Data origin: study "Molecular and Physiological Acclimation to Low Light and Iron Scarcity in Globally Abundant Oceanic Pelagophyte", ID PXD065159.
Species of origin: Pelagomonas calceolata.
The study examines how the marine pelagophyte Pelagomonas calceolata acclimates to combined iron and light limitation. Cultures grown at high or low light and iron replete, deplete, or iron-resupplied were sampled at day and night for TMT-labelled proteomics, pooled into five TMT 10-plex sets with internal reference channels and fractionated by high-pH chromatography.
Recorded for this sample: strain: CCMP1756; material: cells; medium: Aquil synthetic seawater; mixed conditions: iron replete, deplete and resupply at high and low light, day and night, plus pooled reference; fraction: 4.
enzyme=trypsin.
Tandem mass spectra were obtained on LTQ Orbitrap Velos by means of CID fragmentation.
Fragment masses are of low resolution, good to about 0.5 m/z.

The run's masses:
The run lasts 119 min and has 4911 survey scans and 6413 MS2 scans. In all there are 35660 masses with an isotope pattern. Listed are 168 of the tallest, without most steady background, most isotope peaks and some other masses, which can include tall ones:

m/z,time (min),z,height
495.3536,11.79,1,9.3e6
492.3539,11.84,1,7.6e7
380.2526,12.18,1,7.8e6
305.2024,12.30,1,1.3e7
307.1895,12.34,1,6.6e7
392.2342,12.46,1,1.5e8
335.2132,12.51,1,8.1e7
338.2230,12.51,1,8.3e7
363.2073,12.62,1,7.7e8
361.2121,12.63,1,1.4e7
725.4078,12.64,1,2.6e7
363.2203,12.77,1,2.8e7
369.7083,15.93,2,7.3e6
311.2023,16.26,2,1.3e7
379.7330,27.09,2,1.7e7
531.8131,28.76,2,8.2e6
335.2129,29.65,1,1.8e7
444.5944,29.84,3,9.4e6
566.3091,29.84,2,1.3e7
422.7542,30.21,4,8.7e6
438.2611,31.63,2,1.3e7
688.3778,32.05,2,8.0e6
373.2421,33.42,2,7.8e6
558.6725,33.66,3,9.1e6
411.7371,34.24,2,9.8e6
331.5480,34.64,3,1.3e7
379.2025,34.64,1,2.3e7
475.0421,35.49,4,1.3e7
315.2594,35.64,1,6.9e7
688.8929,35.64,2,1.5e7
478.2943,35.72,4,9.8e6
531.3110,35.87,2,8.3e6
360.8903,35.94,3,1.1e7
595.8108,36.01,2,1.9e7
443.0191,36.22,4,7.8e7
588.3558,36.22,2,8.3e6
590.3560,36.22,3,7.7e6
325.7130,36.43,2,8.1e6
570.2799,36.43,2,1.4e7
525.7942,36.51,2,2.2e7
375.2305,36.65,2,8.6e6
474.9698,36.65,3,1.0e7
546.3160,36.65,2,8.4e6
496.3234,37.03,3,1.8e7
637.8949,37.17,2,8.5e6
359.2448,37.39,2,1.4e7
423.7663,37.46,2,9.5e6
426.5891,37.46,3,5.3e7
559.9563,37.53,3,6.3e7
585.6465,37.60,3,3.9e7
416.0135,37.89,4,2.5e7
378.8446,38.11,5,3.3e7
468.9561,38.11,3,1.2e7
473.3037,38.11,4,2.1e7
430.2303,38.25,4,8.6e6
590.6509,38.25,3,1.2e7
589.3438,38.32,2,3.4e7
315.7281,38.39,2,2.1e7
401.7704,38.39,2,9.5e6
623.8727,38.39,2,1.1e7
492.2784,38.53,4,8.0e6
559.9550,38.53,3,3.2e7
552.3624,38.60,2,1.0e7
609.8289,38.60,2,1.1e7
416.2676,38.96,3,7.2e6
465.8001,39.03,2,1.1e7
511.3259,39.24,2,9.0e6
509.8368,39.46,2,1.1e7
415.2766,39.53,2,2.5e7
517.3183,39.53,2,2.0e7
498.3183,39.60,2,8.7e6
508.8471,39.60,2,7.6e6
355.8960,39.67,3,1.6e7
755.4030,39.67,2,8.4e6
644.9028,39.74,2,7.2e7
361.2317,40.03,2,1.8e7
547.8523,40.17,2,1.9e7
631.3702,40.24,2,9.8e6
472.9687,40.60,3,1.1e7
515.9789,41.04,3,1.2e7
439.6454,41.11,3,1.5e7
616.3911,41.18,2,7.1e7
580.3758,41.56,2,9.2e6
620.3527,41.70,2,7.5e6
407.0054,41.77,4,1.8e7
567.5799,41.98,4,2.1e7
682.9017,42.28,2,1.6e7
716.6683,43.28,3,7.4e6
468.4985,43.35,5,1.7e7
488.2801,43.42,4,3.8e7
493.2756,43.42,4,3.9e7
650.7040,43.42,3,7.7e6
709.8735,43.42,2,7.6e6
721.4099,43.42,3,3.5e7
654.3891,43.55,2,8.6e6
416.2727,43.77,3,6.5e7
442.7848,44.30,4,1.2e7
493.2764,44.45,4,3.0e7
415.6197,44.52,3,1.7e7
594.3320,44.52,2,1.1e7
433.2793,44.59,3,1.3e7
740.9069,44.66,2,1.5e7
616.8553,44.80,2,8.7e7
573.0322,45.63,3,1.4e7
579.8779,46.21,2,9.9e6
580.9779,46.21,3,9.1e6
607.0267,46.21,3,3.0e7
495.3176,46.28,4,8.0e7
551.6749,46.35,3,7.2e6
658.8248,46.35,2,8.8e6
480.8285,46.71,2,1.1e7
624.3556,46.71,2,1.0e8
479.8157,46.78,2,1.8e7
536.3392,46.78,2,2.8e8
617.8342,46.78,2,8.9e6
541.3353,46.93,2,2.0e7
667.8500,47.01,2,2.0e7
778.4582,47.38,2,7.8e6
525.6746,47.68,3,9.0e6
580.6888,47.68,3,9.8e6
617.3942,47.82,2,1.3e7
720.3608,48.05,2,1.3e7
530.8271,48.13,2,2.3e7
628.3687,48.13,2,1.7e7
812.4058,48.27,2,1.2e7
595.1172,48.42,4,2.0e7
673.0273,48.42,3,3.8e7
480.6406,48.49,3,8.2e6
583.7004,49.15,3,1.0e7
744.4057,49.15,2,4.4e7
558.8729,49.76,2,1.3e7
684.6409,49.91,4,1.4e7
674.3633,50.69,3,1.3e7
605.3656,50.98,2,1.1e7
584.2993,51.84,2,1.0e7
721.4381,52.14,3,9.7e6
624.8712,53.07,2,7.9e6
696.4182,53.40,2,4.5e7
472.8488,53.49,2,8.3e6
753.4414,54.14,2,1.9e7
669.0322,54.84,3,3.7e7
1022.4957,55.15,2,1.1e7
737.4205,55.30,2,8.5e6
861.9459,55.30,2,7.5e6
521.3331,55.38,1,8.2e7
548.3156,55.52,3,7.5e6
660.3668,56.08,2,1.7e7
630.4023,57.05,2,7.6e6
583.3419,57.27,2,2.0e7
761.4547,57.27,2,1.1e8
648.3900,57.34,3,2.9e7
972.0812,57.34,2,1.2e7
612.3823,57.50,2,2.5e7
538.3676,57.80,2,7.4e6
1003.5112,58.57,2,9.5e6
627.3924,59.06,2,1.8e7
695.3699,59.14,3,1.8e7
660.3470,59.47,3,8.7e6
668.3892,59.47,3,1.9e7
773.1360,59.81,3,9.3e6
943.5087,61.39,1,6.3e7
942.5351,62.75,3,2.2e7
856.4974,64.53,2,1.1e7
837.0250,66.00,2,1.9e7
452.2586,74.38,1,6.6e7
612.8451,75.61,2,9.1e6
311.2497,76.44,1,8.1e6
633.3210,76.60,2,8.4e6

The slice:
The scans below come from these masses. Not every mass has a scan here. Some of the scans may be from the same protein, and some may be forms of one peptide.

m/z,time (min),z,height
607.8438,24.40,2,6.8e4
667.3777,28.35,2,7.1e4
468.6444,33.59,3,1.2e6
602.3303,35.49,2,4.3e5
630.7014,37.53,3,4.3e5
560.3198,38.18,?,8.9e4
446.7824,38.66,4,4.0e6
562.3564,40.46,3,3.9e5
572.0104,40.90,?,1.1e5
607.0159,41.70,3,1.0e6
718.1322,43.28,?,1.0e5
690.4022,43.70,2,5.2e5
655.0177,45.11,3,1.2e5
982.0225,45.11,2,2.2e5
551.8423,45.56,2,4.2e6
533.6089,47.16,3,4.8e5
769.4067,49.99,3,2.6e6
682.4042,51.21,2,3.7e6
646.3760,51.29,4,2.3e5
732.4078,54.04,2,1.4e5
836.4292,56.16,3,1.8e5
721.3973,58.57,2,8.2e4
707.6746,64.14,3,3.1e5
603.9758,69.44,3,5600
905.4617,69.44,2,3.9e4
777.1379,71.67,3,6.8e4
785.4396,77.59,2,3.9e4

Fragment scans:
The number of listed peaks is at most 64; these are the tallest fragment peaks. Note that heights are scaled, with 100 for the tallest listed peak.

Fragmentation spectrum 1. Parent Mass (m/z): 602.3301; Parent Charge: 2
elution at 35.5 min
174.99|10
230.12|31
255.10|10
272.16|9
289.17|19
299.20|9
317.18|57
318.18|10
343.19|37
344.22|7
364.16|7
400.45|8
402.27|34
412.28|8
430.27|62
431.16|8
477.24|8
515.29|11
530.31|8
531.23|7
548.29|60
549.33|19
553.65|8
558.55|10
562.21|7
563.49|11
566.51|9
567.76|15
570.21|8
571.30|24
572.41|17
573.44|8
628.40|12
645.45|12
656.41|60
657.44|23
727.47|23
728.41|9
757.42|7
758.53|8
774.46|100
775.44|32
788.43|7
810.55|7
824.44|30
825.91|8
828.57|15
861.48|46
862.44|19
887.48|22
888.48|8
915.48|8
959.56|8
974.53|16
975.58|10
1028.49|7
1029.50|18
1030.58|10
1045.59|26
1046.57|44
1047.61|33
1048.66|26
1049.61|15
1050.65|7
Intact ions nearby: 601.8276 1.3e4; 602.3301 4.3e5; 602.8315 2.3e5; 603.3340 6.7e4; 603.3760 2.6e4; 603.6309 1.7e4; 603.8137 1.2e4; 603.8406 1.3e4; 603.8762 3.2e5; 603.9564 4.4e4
Ranked matches:
1. [+229.1629]-SLPEATSNR - high
From: HMG box domain-containing protein (PECAL_6P19650, A0A8J2T2F9)
Ions assigned:
m/z 174.99: y1
m/z 272.16: y2-17
m/z 289.17: y2 or a1
m/z 317.18: b1
m/z 402.27: a2
m/z 412.28: b2-18
m/z 430.27: b2
m/z 431.16: b2+i
m/z 477.24: y4
m/z 530.31: y5-18
m/z 548.29: y5
m/z 549.33: y5+i
m/z 628.40: a4
m/z 656.41: b4
m/z 657.44: b4+i
m/z 727.47: b5
m/z 728.41: b5+i
m/z 757.42: y7-17
m/z 774.46: y7
m/z 775.44: y7+i
m/z 810.55: b6-18
m/z 828.57: b6
m/z 887.48: y8
m/z 888.48: y8+i
m/z 915.48: b7
m/z 1029.50: b8
m/z 1030.58: b8+i

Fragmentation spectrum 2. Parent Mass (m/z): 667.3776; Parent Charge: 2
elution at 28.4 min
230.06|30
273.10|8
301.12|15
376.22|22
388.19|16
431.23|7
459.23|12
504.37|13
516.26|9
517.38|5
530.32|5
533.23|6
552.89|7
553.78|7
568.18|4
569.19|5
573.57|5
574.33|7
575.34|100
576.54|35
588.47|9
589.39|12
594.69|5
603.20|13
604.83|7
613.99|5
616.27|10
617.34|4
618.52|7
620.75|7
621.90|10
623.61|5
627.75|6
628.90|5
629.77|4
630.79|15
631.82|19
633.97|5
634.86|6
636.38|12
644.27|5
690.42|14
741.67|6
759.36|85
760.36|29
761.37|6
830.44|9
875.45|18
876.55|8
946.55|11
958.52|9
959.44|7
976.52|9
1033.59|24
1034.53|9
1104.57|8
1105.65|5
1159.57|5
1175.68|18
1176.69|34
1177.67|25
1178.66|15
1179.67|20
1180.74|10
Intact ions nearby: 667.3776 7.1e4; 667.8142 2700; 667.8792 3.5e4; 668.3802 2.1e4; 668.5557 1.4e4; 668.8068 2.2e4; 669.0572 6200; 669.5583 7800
Ranked matches:
1. [+229.1629]-ASAGQDAQK[+229.1629] - high
From: Uncharacterized protein (PCAL00307_LOCUS15686, A0A7S4EAJ0)
Ions assigned:
m/z 273.10: a1
m/z 301.12: b1
m/z 376.22: y1
m/z 388.19: b2
m/z 431.23: a3
m/z 459.23: b3
m/z 504.37: y2
m/z 516.26: b4
m/z 575.34: y3
m/z 576.54: y3+i
m/z 644.27: b5
m/z 690.42: y4
m/z 759.36: b6
m/z 760.36: b6+i
m/z 830.44: b7
m/z 875.45: y6
m/z 876.55: y6+i
m/z 946.55: y7
m/z 958.52: b8
m/z 959.44: b8+i
m/z 1033.59: y8
m/z 1034.53: y8+i

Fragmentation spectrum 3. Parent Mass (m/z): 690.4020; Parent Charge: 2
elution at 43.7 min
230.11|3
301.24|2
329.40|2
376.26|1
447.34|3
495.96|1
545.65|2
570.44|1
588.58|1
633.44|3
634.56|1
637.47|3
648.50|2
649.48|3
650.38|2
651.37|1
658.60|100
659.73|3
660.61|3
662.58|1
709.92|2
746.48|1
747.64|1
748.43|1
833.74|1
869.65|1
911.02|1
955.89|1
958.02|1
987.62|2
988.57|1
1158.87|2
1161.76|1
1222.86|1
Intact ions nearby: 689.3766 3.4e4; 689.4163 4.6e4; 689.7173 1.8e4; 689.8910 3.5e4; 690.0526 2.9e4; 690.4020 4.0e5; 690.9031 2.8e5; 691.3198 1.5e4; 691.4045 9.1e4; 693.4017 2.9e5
Ranked matches:
1. [+229.1629]-VM[+15.9949]ASLGEAK[+229.1629] - fairly high
From: TOG domain-containing protein (PCAL00307_LOCUS10282, A0A7S3ZV50)
Ions assigned:
m/z 447.34: y2
m/z 633.44: y4
m/z 987.62: b8-17
m/z 988.57: b8-17+i

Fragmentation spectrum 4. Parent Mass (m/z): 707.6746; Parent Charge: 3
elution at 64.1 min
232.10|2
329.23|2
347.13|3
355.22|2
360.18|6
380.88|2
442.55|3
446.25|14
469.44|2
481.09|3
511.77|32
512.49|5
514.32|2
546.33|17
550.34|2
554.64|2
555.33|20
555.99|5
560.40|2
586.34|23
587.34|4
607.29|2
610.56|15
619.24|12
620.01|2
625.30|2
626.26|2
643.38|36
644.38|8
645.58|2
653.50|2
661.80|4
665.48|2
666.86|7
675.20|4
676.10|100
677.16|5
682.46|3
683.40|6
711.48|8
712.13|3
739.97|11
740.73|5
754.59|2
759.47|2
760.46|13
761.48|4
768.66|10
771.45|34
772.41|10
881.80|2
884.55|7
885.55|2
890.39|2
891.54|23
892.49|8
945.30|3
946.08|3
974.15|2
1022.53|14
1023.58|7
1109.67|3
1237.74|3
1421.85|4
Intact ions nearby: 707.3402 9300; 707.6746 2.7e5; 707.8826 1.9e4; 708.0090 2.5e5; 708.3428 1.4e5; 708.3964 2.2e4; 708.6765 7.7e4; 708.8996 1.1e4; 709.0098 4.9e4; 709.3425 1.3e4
Ranked matches:
1. [+229.1629]-AQMEAMMSQLAGGPEQGR - high
From: STI1 domain-containing protein (PECAL_3P21020, A0A8J2SHT3)
Ions assigned:
m/z 232.10: y2
m/z 360.18: y3
m/z 446.25: b6^2
m/z 511.77: b7^2
m/z 555.33: b8^2
m/z 560.40: b3
m/z 586.34: y5
m/z 587.34: y5+i
m/z 610.56: b9-18^2
m/z 619.24: b9^2
m/z 643.38: y6
m/z 644.38: y6+i
m/z 666.86: b10-18^2
m/z 676.10: b10^2
m/z 682.46: y7-18
m/z 683.40: y7-17
m/z 711.48: b11^2
m/z 739.97: b12^2
m/z 760.46: b5
m/z 761.48: b5+i
m/z 768.66: b13^2
m/z 771.45: y8
m/z 772.41: y8+i
m/z 884.55: y9
m/z 885.55: y9+i
m/z 891.54: b6
m/z 892.49: b6+i
m/z 974.15: b17^2
m/z 1022.53: b7
m/z 1023.58: b7+i
m/z 1109.67: b8
m/z 1237.74: b9
m/z 1421.85: b11

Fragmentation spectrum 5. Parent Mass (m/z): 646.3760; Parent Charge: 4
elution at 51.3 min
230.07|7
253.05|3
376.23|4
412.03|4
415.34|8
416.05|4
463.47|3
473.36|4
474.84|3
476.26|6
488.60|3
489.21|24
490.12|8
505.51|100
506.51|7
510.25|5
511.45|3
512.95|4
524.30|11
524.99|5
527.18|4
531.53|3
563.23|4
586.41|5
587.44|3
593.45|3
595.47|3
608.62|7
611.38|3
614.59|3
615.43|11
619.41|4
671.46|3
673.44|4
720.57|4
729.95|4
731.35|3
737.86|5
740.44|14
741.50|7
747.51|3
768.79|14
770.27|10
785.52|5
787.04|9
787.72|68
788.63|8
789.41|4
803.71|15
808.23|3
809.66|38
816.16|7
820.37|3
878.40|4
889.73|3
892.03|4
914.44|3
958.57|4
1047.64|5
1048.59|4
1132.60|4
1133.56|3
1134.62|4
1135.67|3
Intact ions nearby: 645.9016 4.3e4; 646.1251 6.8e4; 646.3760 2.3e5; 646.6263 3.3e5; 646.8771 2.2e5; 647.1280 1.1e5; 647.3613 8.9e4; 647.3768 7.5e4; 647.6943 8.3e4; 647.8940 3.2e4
Ranked matches:
1. [+229.1629]-K[+229.1629]LEFAPAGGEDLRPGGGVVVR - fairly high
From: EGF-like domain-containing protein (PCAL00307_LOCUS1852, A0A7S3ZKW1)
Ions assigned:
m/z 415.34: b3^2
m/z 489.21: b4^2
m/z 505.51: y10^2
m/z 524.30: b5^2
m/z 586.41: y6
m/z 615.43: b13^3
m/z 729.95: b10^2
m/z 740.44: y8
m/z 741.50: y8+i
m/z 768.79: y16^2
m/z 787.72: b11^2
m/z 803.71: b20^3 or y17^2
m/z 958.57: b4-18
m/z 1047.64: b5
m/z 1048.59: b5+i

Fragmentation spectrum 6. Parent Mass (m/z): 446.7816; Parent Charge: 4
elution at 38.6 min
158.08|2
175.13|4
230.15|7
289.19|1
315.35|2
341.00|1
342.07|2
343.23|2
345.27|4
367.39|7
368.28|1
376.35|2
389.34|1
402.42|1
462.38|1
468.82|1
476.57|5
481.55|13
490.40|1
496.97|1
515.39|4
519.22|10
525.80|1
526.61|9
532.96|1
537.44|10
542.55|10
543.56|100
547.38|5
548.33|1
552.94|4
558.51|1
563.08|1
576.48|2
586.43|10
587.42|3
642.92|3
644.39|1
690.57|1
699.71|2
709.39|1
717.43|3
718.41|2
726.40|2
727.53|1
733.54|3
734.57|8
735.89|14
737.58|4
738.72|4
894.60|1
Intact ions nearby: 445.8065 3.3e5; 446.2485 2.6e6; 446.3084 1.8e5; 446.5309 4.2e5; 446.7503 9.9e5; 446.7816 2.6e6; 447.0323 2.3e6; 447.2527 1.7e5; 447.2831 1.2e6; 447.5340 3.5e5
Ranked matches: not identified

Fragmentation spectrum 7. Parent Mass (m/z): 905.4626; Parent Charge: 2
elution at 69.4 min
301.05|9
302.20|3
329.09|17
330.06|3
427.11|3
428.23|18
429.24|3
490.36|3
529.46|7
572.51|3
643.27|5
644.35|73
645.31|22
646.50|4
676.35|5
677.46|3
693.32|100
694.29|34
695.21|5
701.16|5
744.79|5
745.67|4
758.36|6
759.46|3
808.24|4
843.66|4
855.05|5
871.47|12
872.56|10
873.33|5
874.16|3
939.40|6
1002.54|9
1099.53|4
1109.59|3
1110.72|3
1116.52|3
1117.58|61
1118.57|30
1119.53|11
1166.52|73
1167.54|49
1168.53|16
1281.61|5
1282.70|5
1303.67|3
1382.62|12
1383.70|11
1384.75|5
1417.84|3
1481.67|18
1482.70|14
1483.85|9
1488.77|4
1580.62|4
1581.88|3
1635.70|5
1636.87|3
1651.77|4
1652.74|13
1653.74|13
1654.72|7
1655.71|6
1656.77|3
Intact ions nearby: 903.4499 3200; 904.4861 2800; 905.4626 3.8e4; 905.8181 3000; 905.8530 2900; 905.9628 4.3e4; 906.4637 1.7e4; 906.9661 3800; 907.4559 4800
Ranked matches:
1. [+229.1629]-VVTDGGLMDWNAFR - high
From: Uncharacterized protein (PCAL00307_LOCUS20977, A0A7S4A6P3)
Ions assigned:
m/z 329.09: b1
m/z 428.23: b2
m/z 429.24: b2+i
m/z 529.46: b3
m/z 644.35: b4
m/z 645.31: b4+i
m/z 676.35: y5-17
m/z 677.46: y5-17+i
m/z 693.32: y5
m/z 694.29: y5+i
m/z 758.36: b6
m/z 759.46: b6+i
m/z 808.24: y6
m/z 871.47: b7
m/z 939.40: y7
m/z 1002.54: b8
m/z 1099.53: b9-18
m/z 1109.59: y9
m/z 1117.58: b9
m/z 1118.57: b9+i
m/z 1166.52: y10
m/z 1167.54: y10+i
m/z 1281.61: y11
m/z 1303.67: b10
m/z 1382.62: y12
m/z 1383.70: y12+i
m/z 1481.67: y13
m/z 1482.70: y13+i
m/z 1488.77: b12
m/z 1635.70: b13
m/z 1636.87: b13+i

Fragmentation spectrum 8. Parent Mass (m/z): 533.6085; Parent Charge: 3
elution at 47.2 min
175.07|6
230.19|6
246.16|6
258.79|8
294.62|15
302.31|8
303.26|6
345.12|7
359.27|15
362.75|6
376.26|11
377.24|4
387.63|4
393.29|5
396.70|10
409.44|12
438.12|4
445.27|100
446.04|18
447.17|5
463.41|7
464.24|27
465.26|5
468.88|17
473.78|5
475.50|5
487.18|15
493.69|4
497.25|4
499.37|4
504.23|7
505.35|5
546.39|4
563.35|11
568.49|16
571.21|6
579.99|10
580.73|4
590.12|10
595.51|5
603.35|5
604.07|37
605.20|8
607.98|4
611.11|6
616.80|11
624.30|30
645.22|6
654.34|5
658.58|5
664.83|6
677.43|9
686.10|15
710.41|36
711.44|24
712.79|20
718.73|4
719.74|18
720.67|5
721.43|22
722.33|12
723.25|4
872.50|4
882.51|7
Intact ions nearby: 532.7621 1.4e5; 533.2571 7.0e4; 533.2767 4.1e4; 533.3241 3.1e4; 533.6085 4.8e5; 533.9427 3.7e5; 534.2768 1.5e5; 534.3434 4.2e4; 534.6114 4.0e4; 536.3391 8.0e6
Ranked matches:
1. [+229.1629]-SRDEGDFVAFAR - high
From: THIF-type NAD/FAD binding fold domain-containing protein (PECAL_6P14750, A0A8J2STE8)
Ions assigned:
m/z 175.07: y1
m/z 246.16: y2
m/z 294.62: b3^2
m/z 359.27: b4^2
m/z 376.26: y3-17
m/z 393.29: y3
m/z 445.27: b6^2 or a2
m/z 464.24: y4
m/z 465.26: y4+i
m/z 563.35: y5
m/z 568.49: b8^2
m/z 604.07: b9^2
m/z 677.43: b10^2
m/z 710.41: y6
m/z 712.79: b11^2
m/z 882.51: y8

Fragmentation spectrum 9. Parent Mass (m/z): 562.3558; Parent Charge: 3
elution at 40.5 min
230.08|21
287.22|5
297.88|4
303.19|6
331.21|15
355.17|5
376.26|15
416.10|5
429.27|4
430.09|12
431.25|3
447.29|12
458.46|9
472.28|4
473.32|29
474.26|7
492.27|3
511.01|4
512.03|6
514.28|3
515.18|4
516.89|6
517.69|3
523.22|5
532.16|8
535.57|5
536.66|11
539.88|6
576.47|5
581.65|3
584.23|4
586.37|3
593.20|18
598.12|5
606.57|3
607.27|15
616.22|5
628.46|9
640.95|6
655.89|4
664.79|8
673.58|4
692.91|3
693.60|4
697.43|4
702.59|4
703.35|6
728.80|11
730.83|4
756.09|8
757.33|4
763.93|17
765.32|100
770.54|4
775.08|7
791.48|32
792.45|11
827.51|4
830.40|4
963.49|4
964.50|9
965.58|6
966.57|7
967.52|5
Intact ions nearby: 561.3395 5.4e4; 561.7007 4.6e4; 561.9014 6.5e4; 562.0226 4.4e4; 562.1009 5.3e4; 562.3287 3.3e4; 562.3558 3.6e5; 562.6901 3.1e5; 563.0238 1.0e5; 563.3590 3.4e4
Ranked matches:
1. [+229.1629]-AEAK[+229.1629]GPSLPK[+229.1629] - high
From: Uncharacterized protein (PCAL00307_LOCUS15686, A0A7S4EAJ0)
Ions assigned:
m/z 376.26: y1
m/z 430.09: b2 or b4^2
m/z 458.46: b5^2
m/z 473.32: y2
m/z 474.26: y2+i
m/z 586.37: y3
m/z 593.20: y7^2
m/z 607.27: b8^2
m/z 628.46: y8^2
m/z 673.58: y4
m/z 692.91: y9^2
m/z 770.54: y5
m/z 827.51: y6

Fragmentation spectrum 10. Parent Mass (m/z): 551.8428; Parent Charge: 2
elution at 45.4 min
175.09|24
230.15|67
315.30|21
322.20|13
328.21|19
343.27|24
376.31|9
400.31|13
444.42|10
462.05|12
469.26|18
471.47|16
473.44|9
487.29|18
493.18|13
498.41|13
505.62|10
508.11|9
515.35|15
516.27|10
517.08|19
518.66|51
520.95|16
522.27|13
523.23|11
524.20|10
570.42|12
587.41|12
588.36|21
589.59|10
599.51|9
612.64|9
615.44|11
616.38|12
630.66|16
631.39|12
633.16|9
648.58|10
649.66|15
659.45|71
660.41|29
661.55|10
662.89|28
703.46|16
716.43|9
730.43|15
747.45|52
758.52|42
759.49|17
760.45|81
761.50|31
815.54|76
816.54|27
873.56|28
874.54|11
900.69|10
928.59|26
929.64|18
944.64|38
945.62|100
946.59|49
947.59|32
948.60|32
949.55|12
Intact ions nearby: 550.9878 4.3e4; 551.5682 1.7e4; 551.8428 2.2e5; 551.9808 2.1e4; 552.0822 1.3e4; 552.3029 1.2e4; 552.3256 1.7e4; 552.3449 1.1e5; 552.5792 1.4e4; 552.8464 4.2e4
Ranked matches:
1. [+229.1629]-LGSTAVGIR - high
From: Proteasome subunit alpha type (PECAL_3P26970, A0A8J2SIG9)
Ions assigned:
m/z 175.09: y1
m/z 315.30: a1
m/z 328.21: y3-17
m/z 343.27: b1
m/z 400.31: b2
m/z 444.42: y4
m/z 469.26: b3-18
m/z 487.29: b3
m/z 515.35: y5
m/z 570.42: b4-18
m/z 588.36: b4
m/z 616.38: y6
m/z 659.45: b5
m/z 660.41: b5+i
m/z 703.46: y7
m/z 758.52: b6
m/z 759.49: b6+i
m/z 760.45: y8
m/z 761.50: y8+i
m/z 815.54: b7
m/z 816.54: b7+i
m/z 928.59: b8
m/z 929.64: b8+i

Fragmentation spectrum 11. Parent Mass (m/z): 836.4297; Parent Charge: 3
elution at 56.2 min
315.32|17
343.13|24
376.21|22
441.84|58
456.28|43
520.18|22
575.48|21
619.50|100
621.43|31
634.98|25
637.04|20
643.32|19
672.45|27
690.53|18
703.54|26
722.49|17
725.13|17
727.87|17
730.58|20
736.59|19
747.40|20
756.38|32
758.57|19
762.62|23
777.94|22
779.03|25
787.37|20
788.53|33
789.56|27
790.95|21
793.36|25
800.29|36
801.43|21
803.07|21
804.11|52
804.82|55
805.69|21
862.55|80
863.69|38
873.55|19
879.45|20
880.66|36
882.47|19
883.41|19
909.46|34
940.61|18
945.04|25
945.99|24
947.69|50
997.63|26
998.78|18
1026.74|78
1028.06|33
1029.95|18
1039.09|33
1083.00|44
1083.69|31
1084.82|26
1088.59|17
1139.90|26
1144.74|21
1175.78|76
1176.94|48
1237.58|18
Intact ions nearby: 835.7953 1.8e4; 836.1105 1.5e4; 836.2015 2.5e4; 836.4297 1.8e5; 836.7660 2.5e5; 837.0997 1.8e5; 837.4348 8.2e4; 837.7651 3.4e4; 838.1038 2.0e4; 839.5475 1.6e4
Ranked matches: not identified

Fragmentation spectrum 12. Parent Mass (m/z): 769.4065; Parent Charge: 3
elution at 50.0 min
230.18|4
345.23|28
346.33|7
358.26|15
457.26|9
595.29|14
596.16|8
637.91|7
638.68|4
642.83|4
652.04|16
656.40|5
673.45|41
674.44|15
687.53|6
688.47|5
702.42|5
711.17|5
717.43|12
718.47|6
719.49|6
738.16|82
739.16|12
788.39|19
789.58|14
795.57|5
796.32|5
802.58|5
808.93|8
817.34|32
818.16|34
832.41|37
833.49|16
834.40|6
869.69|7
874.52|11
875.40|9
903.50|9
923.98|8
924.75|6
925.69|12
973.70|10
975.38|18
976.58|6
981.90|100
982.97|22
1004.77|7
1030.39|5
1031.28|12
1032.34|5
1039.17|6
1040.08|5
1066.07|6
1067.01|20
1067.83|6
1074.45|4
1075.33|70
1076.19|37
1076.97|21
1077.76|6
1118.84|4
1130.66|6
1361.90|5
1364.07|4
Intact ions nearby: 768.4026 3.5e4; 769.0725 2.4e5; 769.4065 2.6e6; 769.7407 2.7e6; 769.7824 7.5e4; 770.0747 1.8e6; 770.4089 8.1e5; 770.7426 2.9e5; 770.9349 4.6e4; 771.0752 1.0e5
Ranked matches:
1. [+229.1629]-QVMEDK[+229.1629]LTDDNVDVAR - high
From: Proteasome subunit alpha type (PECAL_3P26970, A0A8J2SIG9)
Ions assigned:
m/z 345.23: y3
m/z 358.26: b1
m/z 457.26: b2
m/z 595.29: b6^2
m/z 652.04: b7^2
m/z 656.40: y6-17
m/z 673.45: y6
m/z 674.44: y6+i
m/z 702.42: b8^2
m/z 717.43: b4
m/z 718.47: b4+i
m/z 738.16: y11^2
m/z 788.39: y7
m/z 795.57: y12^2
m/z 817.34: b10^2
m/z 832.41: b5
m/z 833.49: b5+i
m/z 874.52: b11^2
m/z 903.50: y8
m/z 923.98: b12^2
m/z 925.69: y14^2
m/z 975.38: y15^2
m/z 981.90: b13^2
m/z 1031.28: b14^2
m/z 1067.01: b15^2

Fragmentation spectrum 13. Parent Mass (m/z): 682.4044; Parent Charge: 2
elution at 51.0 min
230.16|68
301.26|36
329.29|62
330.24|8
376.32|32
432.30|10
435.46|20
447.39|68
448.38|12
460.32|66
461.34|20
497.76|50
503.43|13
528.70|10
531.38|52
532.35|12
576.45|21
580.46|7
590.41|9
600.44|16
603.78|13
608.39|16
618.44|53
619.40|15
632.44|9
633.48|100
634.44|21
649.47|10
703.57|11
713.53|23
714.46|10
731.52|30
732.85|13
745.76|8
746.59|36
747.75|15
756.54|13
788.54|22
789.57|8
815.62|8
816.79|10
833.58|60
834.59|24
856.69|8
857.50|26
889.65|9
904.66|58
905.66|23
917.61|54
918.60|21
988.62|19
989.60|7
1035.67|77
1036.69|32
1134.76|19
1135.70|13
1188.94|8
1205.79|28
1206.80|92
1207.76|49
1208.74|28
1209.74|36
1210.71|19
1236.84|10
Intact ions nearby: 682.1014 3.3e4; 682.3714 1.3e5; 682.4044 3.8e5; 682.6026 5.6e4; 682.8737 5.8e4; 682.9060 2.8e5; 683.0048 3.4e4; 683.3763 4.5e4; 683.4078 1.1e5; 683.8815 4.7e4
Ranked matches:
1. [+229.1629]-VMASLGEAK[+229.1629] - high
From: TOG domain-containing protein (PCAL00307_LOCUS10282, A0A7S3ZV50)
Ions assigned:
m/z 301.26: a1
m/z 329.29: b1
m/z 376.32: y1
m/z 432.30: a2
m/z 447.39: y2
m/z 448.38: y2+i
m/z 460.32: b2
m/z 461.34: b2+i
m/z 503.43: a3
m/z 531.38: b3
m/z 532.35: b3+i
m/z 576.45: y3
m/z 590.41: a4
m/z 600.44: b4-18
m/z 618.44: b4
m/z 619.40: b4+i
m/z 633.48: y4
m/z 634.44: y4+i
m/z 703.57: a5
m/z 713.53: b5-18
m/z 714.46: b5-18+i
m/z 731.52: b5
m/z 746.59: y5
m/z 747.75: y5+i
m/z 788.54: b6
m/z 789.57: b6+i
m/z 815.62: y6-18
m/z 833.58: y6
m/z 834.59: y6+i
m/z 904.66: y7
m/z 905.66: y7+i
m/z 917.61: b7
m/z 918.60: b7+i
m/z 988.62: b8
m/z 989.60: b8+i
m/z 1035.67: y8
m/z 1036.69: y8+i

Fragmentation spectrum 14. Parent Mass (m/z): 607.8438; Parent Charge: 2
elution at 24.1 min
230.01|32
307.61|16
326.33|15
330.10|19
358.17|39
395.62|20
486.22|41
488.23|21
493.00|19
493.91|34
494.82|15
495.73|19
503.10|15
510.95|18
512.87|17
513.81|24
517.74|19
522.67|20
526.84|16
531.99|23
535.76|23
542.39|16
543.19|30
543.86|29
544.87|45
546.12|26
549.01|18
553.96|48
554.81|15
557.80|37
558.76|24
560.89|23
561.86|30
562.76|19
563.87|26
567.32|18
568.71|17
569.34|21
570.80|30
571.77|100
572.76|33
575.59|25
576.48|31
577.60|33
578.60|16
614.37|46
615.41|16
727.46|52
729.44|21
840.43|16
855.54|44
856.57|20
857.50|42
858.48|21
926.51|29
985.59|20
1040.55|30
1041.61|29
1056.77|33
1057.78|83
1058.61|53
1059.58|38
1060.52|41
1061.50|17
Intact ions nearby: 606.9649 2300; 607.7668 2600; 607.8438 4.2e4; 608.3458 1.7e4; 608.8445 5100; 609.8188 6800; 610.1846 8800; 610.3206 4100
Ranked matches:
1. [+229.1629]-QQQLQANR - high
From: Uncharacterized protein (PECAL_1P10060, A0A8J2S579)
Ions assigned:
m/z 358.17: b1
m/z 486.22: b2
m/z 488.23: y4
m/z 614.37: b3
m/z 615.41: b3+i
m/z 727.46: b4
m/z 729.44: y6
m/z 840.43: y7-17
m/z 855.54: b5
m/z 856.57: b5+i
m/z 857.50: y7
m/z 858.48: y7+i
m/z 926.51: b6
m/z 1040.55: b7

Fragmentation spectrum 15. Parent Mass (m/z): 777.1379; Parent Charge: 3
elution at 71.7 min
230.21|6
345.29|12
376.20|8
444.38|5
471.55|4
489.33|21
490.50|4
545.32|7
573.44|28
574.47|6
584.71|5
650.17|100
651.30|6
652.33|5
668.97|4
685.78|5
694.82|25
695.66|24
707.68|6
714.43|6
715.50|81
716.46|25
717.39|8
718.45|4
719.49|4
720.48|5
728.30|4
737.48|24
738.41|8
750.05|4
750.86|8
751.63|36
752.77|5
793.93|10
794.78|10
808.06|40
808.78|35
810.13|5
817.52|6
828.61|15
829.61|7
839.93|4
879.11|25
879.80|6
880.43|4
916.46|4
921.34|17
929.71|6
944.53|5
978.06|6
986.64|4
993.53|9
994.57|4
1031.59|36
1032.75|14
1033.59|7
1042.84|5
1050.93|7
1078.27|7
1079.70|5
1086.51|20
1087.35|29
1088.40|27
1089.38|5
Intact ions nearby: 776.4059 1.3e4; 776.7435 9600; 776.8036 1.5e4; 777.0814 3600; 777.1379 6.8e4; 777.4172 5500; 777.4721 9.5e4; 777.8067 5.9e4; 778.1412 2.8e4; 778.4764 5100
Ranked matches:
1. [+229.1629]-DVEPFVDK[+229.1629]LLPELK[+229.1629] - high
From: TOG domain-containing protein (PCAL00307_LOCUS10282, A0A7S3ZV50)
Ions assigned:
m/z 345.29: b1
m/z 376.20: y1
m/z 444.38: b2
m/z 489.33: y2
m/z 490.50: y2+i
m/z 545.32: a3
m/z 573.44: b3
m/z 574.47: b3+i
m/z 650.17: y7^2
m/z 694.82: b8^2
m/z 707.68: y8^2
m/z 715.50: y4
m/z 716.46: y4+i
m/z 751.63: b9^2
m/z 808.06: b10^2
m/z 817.52: b5
m/z 828.61: y5
m/z 829.61: y5+i
m/z 879.11: y11^2
m/z 916.46: b6
m/z 921.34: b12^2
m/z 993.53: y13^2
m/z 1031.59: b7
m/z 1032.75: b7+i

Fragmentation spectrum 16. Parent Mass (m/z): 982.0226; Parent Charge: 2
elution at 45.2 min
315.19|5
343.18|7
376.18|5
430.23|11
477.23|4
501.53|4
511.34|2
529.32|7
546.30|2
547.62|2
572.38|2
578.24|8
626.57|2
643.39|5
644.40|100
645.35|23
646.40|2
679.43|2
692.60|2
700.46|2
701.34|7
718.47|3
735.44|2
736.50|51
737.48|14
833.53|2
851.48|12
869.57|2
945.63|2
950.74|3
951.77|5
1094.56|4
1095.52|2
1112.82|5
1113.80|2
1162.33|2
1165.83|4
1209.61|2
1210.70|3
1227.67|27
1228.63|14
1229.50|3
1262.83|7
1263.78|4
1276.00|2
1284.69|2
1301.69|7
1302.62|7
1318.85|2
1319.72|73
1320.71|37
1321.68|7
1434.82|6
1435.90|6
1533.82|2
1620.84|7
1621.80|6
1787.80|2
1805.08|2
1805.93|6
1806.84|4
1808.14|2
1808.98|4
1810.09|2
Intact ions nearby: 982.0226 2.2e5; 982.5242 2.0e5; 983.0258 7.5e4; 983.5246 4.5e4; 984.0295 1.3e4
Ranked matches:
1. [+229.1629]-ISVDGPANEDGTTTK[+229.1629] - high
From: rRNA 2'-O-methyltransferase fibrillarin (PECAL_6P11810, A0A8J2T0A1)
Ions assigned:
m/z 315.19: a1
m/z 343.18: b1
m/z 376.18: y1
m/z 430.23: b2
m/z 477.23: y2
m/z 501.53: a3
m/z 511.34: b3-18
m/z 529.32: b3
m/z 578.24: y3
m/z 644.40: b4
m/z 645.35: b4+i
m/z 679.43: y4
m/z 701.34: b5
m/z 718.47: y5-18
m/z 736.50: y5
m/z 737.48: y5+i
m/z 851.48: y6
m/z 869.57: b7
m/z 1112.82: b9
m/z 1113.80: b9+i
m/z 1209.61: b10-18
m/z 1210.70: b10-17
m/z 1227.67: b10
m/z 1228.63: b10+i
m/z 1262.83: y10
m/z 1263.78: y10+i
m/z 1284.69: b11
m/z 1301.69: y11-18
m/z 1319.72: y11
m/z 1320.71: y11+i
m/z 1434.82: y12
m/z 1435.90: y12+i
m/z 1533.82: y13
m/z 1620.84: y14
m/z 1621.80: y14+i

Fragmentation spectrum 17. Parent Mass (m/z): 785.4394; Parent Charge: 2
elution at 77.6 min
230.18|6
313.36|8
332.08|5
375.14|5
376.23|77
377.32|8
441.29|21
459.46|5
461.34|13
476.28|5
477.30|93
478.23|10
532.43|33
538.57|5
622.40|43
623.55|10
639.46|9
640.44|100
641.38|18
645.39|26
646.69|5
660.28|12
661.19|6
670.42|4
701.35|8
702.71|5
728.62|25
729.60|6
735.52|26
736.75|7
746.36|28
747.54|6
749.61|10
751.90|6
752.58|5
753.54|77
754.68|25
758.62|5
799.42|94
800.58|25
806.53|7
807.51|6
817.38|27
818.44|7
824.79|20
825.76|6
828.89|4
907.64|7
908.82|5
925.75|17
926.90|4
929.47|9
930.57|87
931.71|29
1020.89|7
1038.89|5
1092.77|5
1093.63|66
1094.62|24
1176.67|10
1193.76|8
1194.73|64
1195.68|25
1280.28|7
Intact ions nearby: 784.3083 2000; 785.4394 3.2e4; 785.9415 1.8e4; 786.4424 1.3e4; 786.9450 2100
Ranked matches:
1. [+42.0106]-AAFEALTALYTK[+229.1629] - high
From: TOG domain-containing protein (PCAL00307_LOCUS10282, A0A7S3ZV50)
Ions assigned:
m/z 332.08: b3
m/z 376.23: y1
m/z 377.32: y1+i
m/z 459.46: y2-18
m/z 461.34: b4
m/z 477.30: y2
m/z 478.23: y2+i
m/z 532.43: b5
m/z 622.40: y3-18
m/z 623.55: y3-18+i
m/z 640.44: y3
m/z 641.38: y3+i
m/z 645.39: b6
m/z 735.52: y4-18
m/z 746.36: b7
m/z 747.54: b7+i
m/z 753.54: y4
m/z 754.68: y4+i
m/z 799.42: b8-18
m/z 800.58: b8-18+i
m/z 806.53: y5-18
m/z 817.38: b8
m/z 818.44: b8+i
m/z 824.79: y5
m/z 825.76: y5+i
m/z 907.64: y6-18
m/z 908.82: y6-18+i
m/z 925.75: y6
m/z 926.90: y6+i
m/z 930.57: b9
m/z 931.71: b9+i
m/z 1038.89: y7
m/z 1092.77: y8-17
m/z 1093.63: b10
m/z 1094.62: b10+i
m/z 1176.67: b11-18
m/z 1194.73: b11
m/z 1195.68: b11+i

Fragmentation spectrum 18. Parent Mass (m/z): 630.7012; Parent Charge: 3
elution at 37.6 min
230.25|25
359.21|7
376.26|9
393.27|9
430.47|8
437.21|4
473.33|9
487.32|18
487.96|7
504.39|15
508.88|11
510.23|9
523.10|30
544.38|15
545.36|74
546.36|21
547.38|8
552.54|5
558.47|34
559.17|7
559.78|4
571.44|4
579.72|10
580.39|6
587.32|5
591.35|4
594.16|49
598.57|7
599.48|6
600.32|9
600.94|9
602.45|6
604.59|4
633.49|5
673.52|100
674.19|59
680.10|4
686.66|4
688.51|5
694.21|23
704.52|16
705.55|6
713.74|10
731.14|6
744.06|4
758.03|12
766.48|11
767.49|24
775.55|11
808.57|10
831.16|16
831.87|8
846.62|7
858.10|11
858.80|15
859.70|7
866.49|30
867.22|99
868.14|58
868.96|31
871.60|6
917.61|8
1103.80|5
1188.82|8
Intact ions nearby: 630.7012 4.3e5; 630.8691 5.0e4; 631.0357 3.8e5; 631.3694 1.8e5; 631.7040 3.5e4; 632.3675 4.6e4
Ranked matches:
1. [+229.1629]-EADAK[+229.1629]AAAAEQK[+229.1629] - high
From: Uncharacterized protein (PCAL00307_LOCUS15686, A0A7S4EAJ0)
Ions assigned:
m/z 359.21: b1
m/z 376.26: y1
m/z 430.47: b2
m/z 487.32: b5^2 or y2-17
m/z 504.39: y2
m/z 523.10: b6^2
m/z 545.36: b3
m/z 546.36: b3+i
m/z 558.47: b7^2
m/z 594.16: b8^2
m/z 633.49: y3
m/z 673.52: y9^2
m/z 694.21: b10^2
m/z 704.52: y4
m/z 705.55: y4+i
m/z 731.14: y10^2
m/z 766.48: y11^2
m/z 775.55: y5
m/z 846.62: y6
m/z 917.61: y7

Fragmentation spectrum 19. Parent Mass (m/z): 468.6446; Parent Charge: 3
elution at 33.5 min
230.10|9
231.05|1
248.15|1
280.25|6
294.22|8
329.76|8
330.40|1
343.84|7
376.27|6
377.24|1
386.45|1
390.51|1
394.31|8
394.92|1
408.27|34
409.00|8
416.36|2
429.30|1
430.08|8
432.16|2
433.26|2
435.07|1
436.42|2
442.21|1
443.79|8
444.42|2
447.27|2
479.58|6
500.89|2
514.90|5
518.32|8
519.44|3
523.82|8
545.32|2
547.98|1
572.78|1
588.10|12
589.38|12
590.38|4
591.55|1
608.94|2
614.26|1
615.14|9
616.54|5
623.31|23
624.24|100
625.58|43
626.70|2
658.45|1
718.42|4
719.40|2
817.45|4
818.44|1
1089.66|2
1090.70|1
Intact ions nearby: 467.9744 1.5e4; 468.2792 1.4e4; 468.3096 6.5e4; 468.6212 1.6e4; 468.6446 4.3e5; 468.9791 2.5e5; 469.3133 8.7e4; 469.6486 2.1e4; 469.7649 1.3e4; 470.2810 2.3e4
Ranked matches:
1. [+229.1629]-K[+229.1629]VEAAAK[+229.1629] - high
From: Uncharacterized protein (PCAL00307_LOCUS15686, A0A7S4EAJ0)
Ions assigned:
m/z 294.22: b1^2
m/z 343.84: b2^2
m/z 376.27: y1
m/z 377.24: y1+i
m/z 408.27: b3^2
m/z 443.79: b4^2
m/z 479.58: b5^2
m/z 514.90: b6^2
m/z 518.32: y3
m/z 519.44: y3+i
m/z 589.38: y4
m/z 590.38: y4+i
m/z 718.42: y5
m/z 719.40: y5+i
m/z 817.45: y6
m/z 818.44: y6+i

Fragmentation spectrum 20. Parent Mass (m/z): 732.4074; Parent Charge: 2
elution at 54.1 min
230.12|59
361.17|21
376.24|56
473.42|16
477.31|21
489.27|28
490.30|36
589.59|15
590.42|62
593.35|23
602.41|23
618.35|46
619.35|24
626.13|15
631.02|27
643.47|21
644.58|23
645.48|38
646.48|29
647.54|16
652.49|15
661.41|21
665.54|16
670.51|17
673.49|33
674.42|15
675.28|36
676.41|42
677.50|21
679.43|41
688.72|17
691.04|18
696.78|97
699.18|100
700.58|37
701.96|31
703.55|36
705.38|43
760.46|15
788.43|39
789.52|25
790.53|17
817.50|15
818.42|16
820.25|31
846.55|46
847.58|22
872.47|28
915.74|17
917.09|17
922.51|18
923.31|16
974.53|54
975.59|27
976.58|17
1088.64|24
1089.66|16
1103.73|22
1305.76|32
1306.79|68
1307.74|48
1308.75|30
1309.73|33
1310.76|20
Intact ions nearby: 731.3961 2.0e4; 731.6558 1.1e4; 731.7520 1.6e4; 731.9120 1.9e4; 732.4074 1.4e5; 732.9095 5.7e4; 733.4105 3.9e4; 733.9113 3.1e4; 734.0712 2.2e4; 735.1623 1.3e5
Ranked matches:
1. [+229.1629]-MQEGLWNK[+229.1629] - high
From: Methionine aminopeptidase 2 (PECAL_1P31100, A0A8J2WSH3)
Ions assigned:
m/z 361.17: b1
m/z 376.24: y1
m/z 489.27: b2
m/z 490.30: y2
m/z 590.42: a3
m/z 618.35: b3
m/z 619.35: b3+i
m/z 675.28: b4
m/z 676.41: y3
m/z 677.50: y3+i
m/z 760.46: a5
m/z 788.43: b5
m/z 789.52: y4
m/z 846.55: y5
m/z 847.58: y5+i
m/z 974.53: b6
m/z 975.59: y6
m/z 976.58: y6+i
m/z 1088.64: b7
m/z 1089.66: b7+i
m/z 1103.73: y7

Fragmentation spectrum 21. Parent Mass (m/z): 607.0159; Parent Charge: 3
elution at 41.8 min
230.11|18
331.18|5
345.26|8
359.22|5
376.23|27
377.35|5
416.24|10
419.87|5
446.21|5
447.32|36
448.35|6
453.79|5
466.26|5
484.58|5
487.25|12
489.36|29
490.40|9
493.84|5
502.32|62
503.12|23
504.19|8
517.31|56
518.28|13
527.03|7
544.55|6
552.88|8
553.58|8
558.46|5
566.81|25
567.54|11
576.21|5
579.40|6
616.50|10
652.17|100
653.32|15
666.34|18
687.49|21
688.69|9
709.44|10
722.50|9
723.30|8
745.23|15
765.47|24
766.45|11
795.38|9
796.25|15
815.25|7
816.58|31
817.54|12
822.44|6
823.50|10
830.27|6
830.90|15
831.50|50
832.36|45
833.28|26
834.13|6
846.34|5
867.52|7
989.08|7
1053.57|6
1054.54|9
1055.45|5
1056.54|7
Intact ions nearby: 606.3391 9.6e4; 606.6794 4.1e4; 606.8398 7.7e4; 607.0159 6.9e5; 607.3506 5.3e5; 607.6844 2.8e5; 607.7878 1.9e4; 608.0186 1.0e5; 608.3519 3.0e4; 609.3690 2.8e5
Ranked matches:
1. [+229.1629]-TADASRGDEVVLK[+229.1629] - high
From: Peptidase S49 domain-containing protein (PECAL_4P19360, A0A8J2SKG0)
Ions assigned:
m/z 331.18: b1
m/z 359.22: y1-17
m/z 376.23: y1
m/z 377.35: y1+i
m/z 416.24: b6^2
m/z 466.26: y6^2
m/z 489.36: y2
m/z 490.40: y2+i
m/z 502.32: b8^2
m/z 517.31: b3
m/z 518.28: b3+i
m/z 566.81: b9^2
m/z 616.50: y9^2 or b10^2
m/z 652.17: y10^2
m/z 687.49: y4
m/z 709.44: y11^2
m/z 722.50: b12^2
m/z 745.23: y12^2
m/z 816.58: y5
m/z 817.54: y5+i
m/z 831.50: b6

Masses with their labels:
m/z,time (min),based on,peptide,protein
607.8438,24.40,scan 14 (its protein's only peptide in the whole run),[+229.1629]-QQQLQANR,Uncharacterized protein (A0A8J2S579) (rests on one peptide)
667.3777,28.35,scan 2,[+229.1629]-ASAGQDAQK[+229.1629],Uncharacterized protein (A0A7S4EAJ0)
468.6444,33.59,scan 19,[+229.1629]-K[+229.1629]VEAAAK[+229.1629],Uncharacterized protein (A0A7S4EAJ0)
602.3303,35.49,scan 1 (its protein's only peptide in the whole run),[+229.1629]-SLPEATSNR,HMG box domain-containing protein (A0A8J2T2F9) (rests on one peptide)
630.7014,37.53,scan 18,[+229.1629]-EADAK[+229.1629]AAAAEQK[+229.1629],Uncharacterized protein (A0A7S4EAJ0)
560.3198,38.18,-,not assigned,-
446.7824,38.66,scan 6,not assigned,-
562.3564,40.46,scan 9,[+229.1629]-AEAK[+229.1629]GPSLPK[+229.1629],Uncharacterized protein (A0A7S4EAJ0)
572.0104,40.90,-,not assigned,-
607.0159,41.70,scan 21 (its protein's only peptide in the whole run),[+229.1629]-TADASRGDEVVLK[+229.1629],Peptidase S49 domain-containing protein (A0A8J2SKG0) (rests on one peptide)
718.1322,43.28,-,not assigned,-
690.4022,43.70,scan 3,[+229.1629]-VM[+15.9949]ASLGEAK[+229.1629],TOG domain-containing protein (A0A7S3ZV50)
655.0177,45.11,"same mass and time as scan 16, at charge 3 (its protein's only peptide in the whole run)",[+229.1629]-ISVDGPANEDGTTTK[+229.1629],rRNA 2'-O-methyltransferase fibrillarin (A0A8J2T0A1) (rests on one peptide)
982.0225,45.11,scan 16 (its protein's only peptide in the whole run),[+229.1629]-ISVDGPANEDGTTTK[+229.1629],rRNA 2'-O-methyltransferase fibrillarin (A0A8J2T0A1) (rests on one peptide)
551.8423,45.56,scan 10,[+229.1629]-LGSTAVGIR,Proteasome subunit alpha type (A0A8J2SIG9)
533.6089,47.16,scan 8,[+229.1629]-SRDEGDFVAFAR,THIF-type NAD/FAD binding fold domain-containing protein (A0A8J2STE8)
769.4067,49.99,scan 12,[+229.1629]-QVMEDK[+229.1629]LTDDNVDVAR,Proteasome subunit alpha type (A0A8J2SIG9)
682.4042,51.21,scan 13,[+229.1629]-VMASLGEAK[+229.1629],TOG domain-containing protein (A0A7S3ZV50)
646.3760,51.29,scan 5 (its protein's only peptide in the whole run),[+229.1629]-K[+229.1629]LEFAPAGGEDLRPGGGVVVR,EGF-like domain-containing protein (A0A7S3ZKW1) (rests on one peptide)
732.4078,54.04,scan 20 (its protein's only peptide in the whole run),[+229.1629]-MQEGLWNK[+229.1629],Methionine aminopeptidase 2 (A0A8J2WSH3) (rests on one peptide)
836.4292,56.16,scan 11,not assigned,-
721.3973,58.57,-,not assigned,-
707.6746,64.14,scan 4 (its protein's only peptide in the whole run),[+229.1629]-AQMEAMMSQLAGGPEQGR,STI1 domain-containing protein (A0A8J2SHT3) (rests on one peptide)
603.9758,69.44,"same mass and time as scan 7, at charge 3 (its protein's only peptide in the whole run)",[+229.1629]-VVTDGGLMDWNAFR,Uncharacterized protein (A0A7S4A6P3) (rests on one peptide)
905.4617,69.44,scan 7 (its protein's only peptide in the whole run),[+229.1629]-VVTDGGLMDWNAFR,Uncharacterized protein (A0A7S4A6P3) (rests on one peptide)
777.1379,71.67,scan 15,[+229.1629]-DVEPFVDK[+229.1629]LLPELK[+229.1629],TOG domain-containing protein (A0A7S3ZV50)
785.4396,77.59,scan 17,[+42.0106]-AAFEALTALYTK[+229.1629],TOG domain-containing protein (A0A7S3ZV50)

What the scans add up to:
- Scans 2, 9, 18 and 19: 4 peptides of Uncharacterized protein (PCAL00307_LOCUS15686, A0A7S4EAJ0). These scans cover residues 117-126, 254-265, 323-329 and 414-422 of its 616 residues.
- Scans 3, 13, 15 and 17: 3 peptides of TOG domain-containing protein (PCAL00307_LOCUS10282, A0A7S3ZV50). These scans cover residues 2-13, 51-59 and 279-292 of its 330 residues.
- Scans 10 and 12: 2 peptides of Proteasome subunit alpha type (PECAL_3P26970, A0A8J2SIG9). These scans cover residues 33-41 and 206-221 of its 246 residues.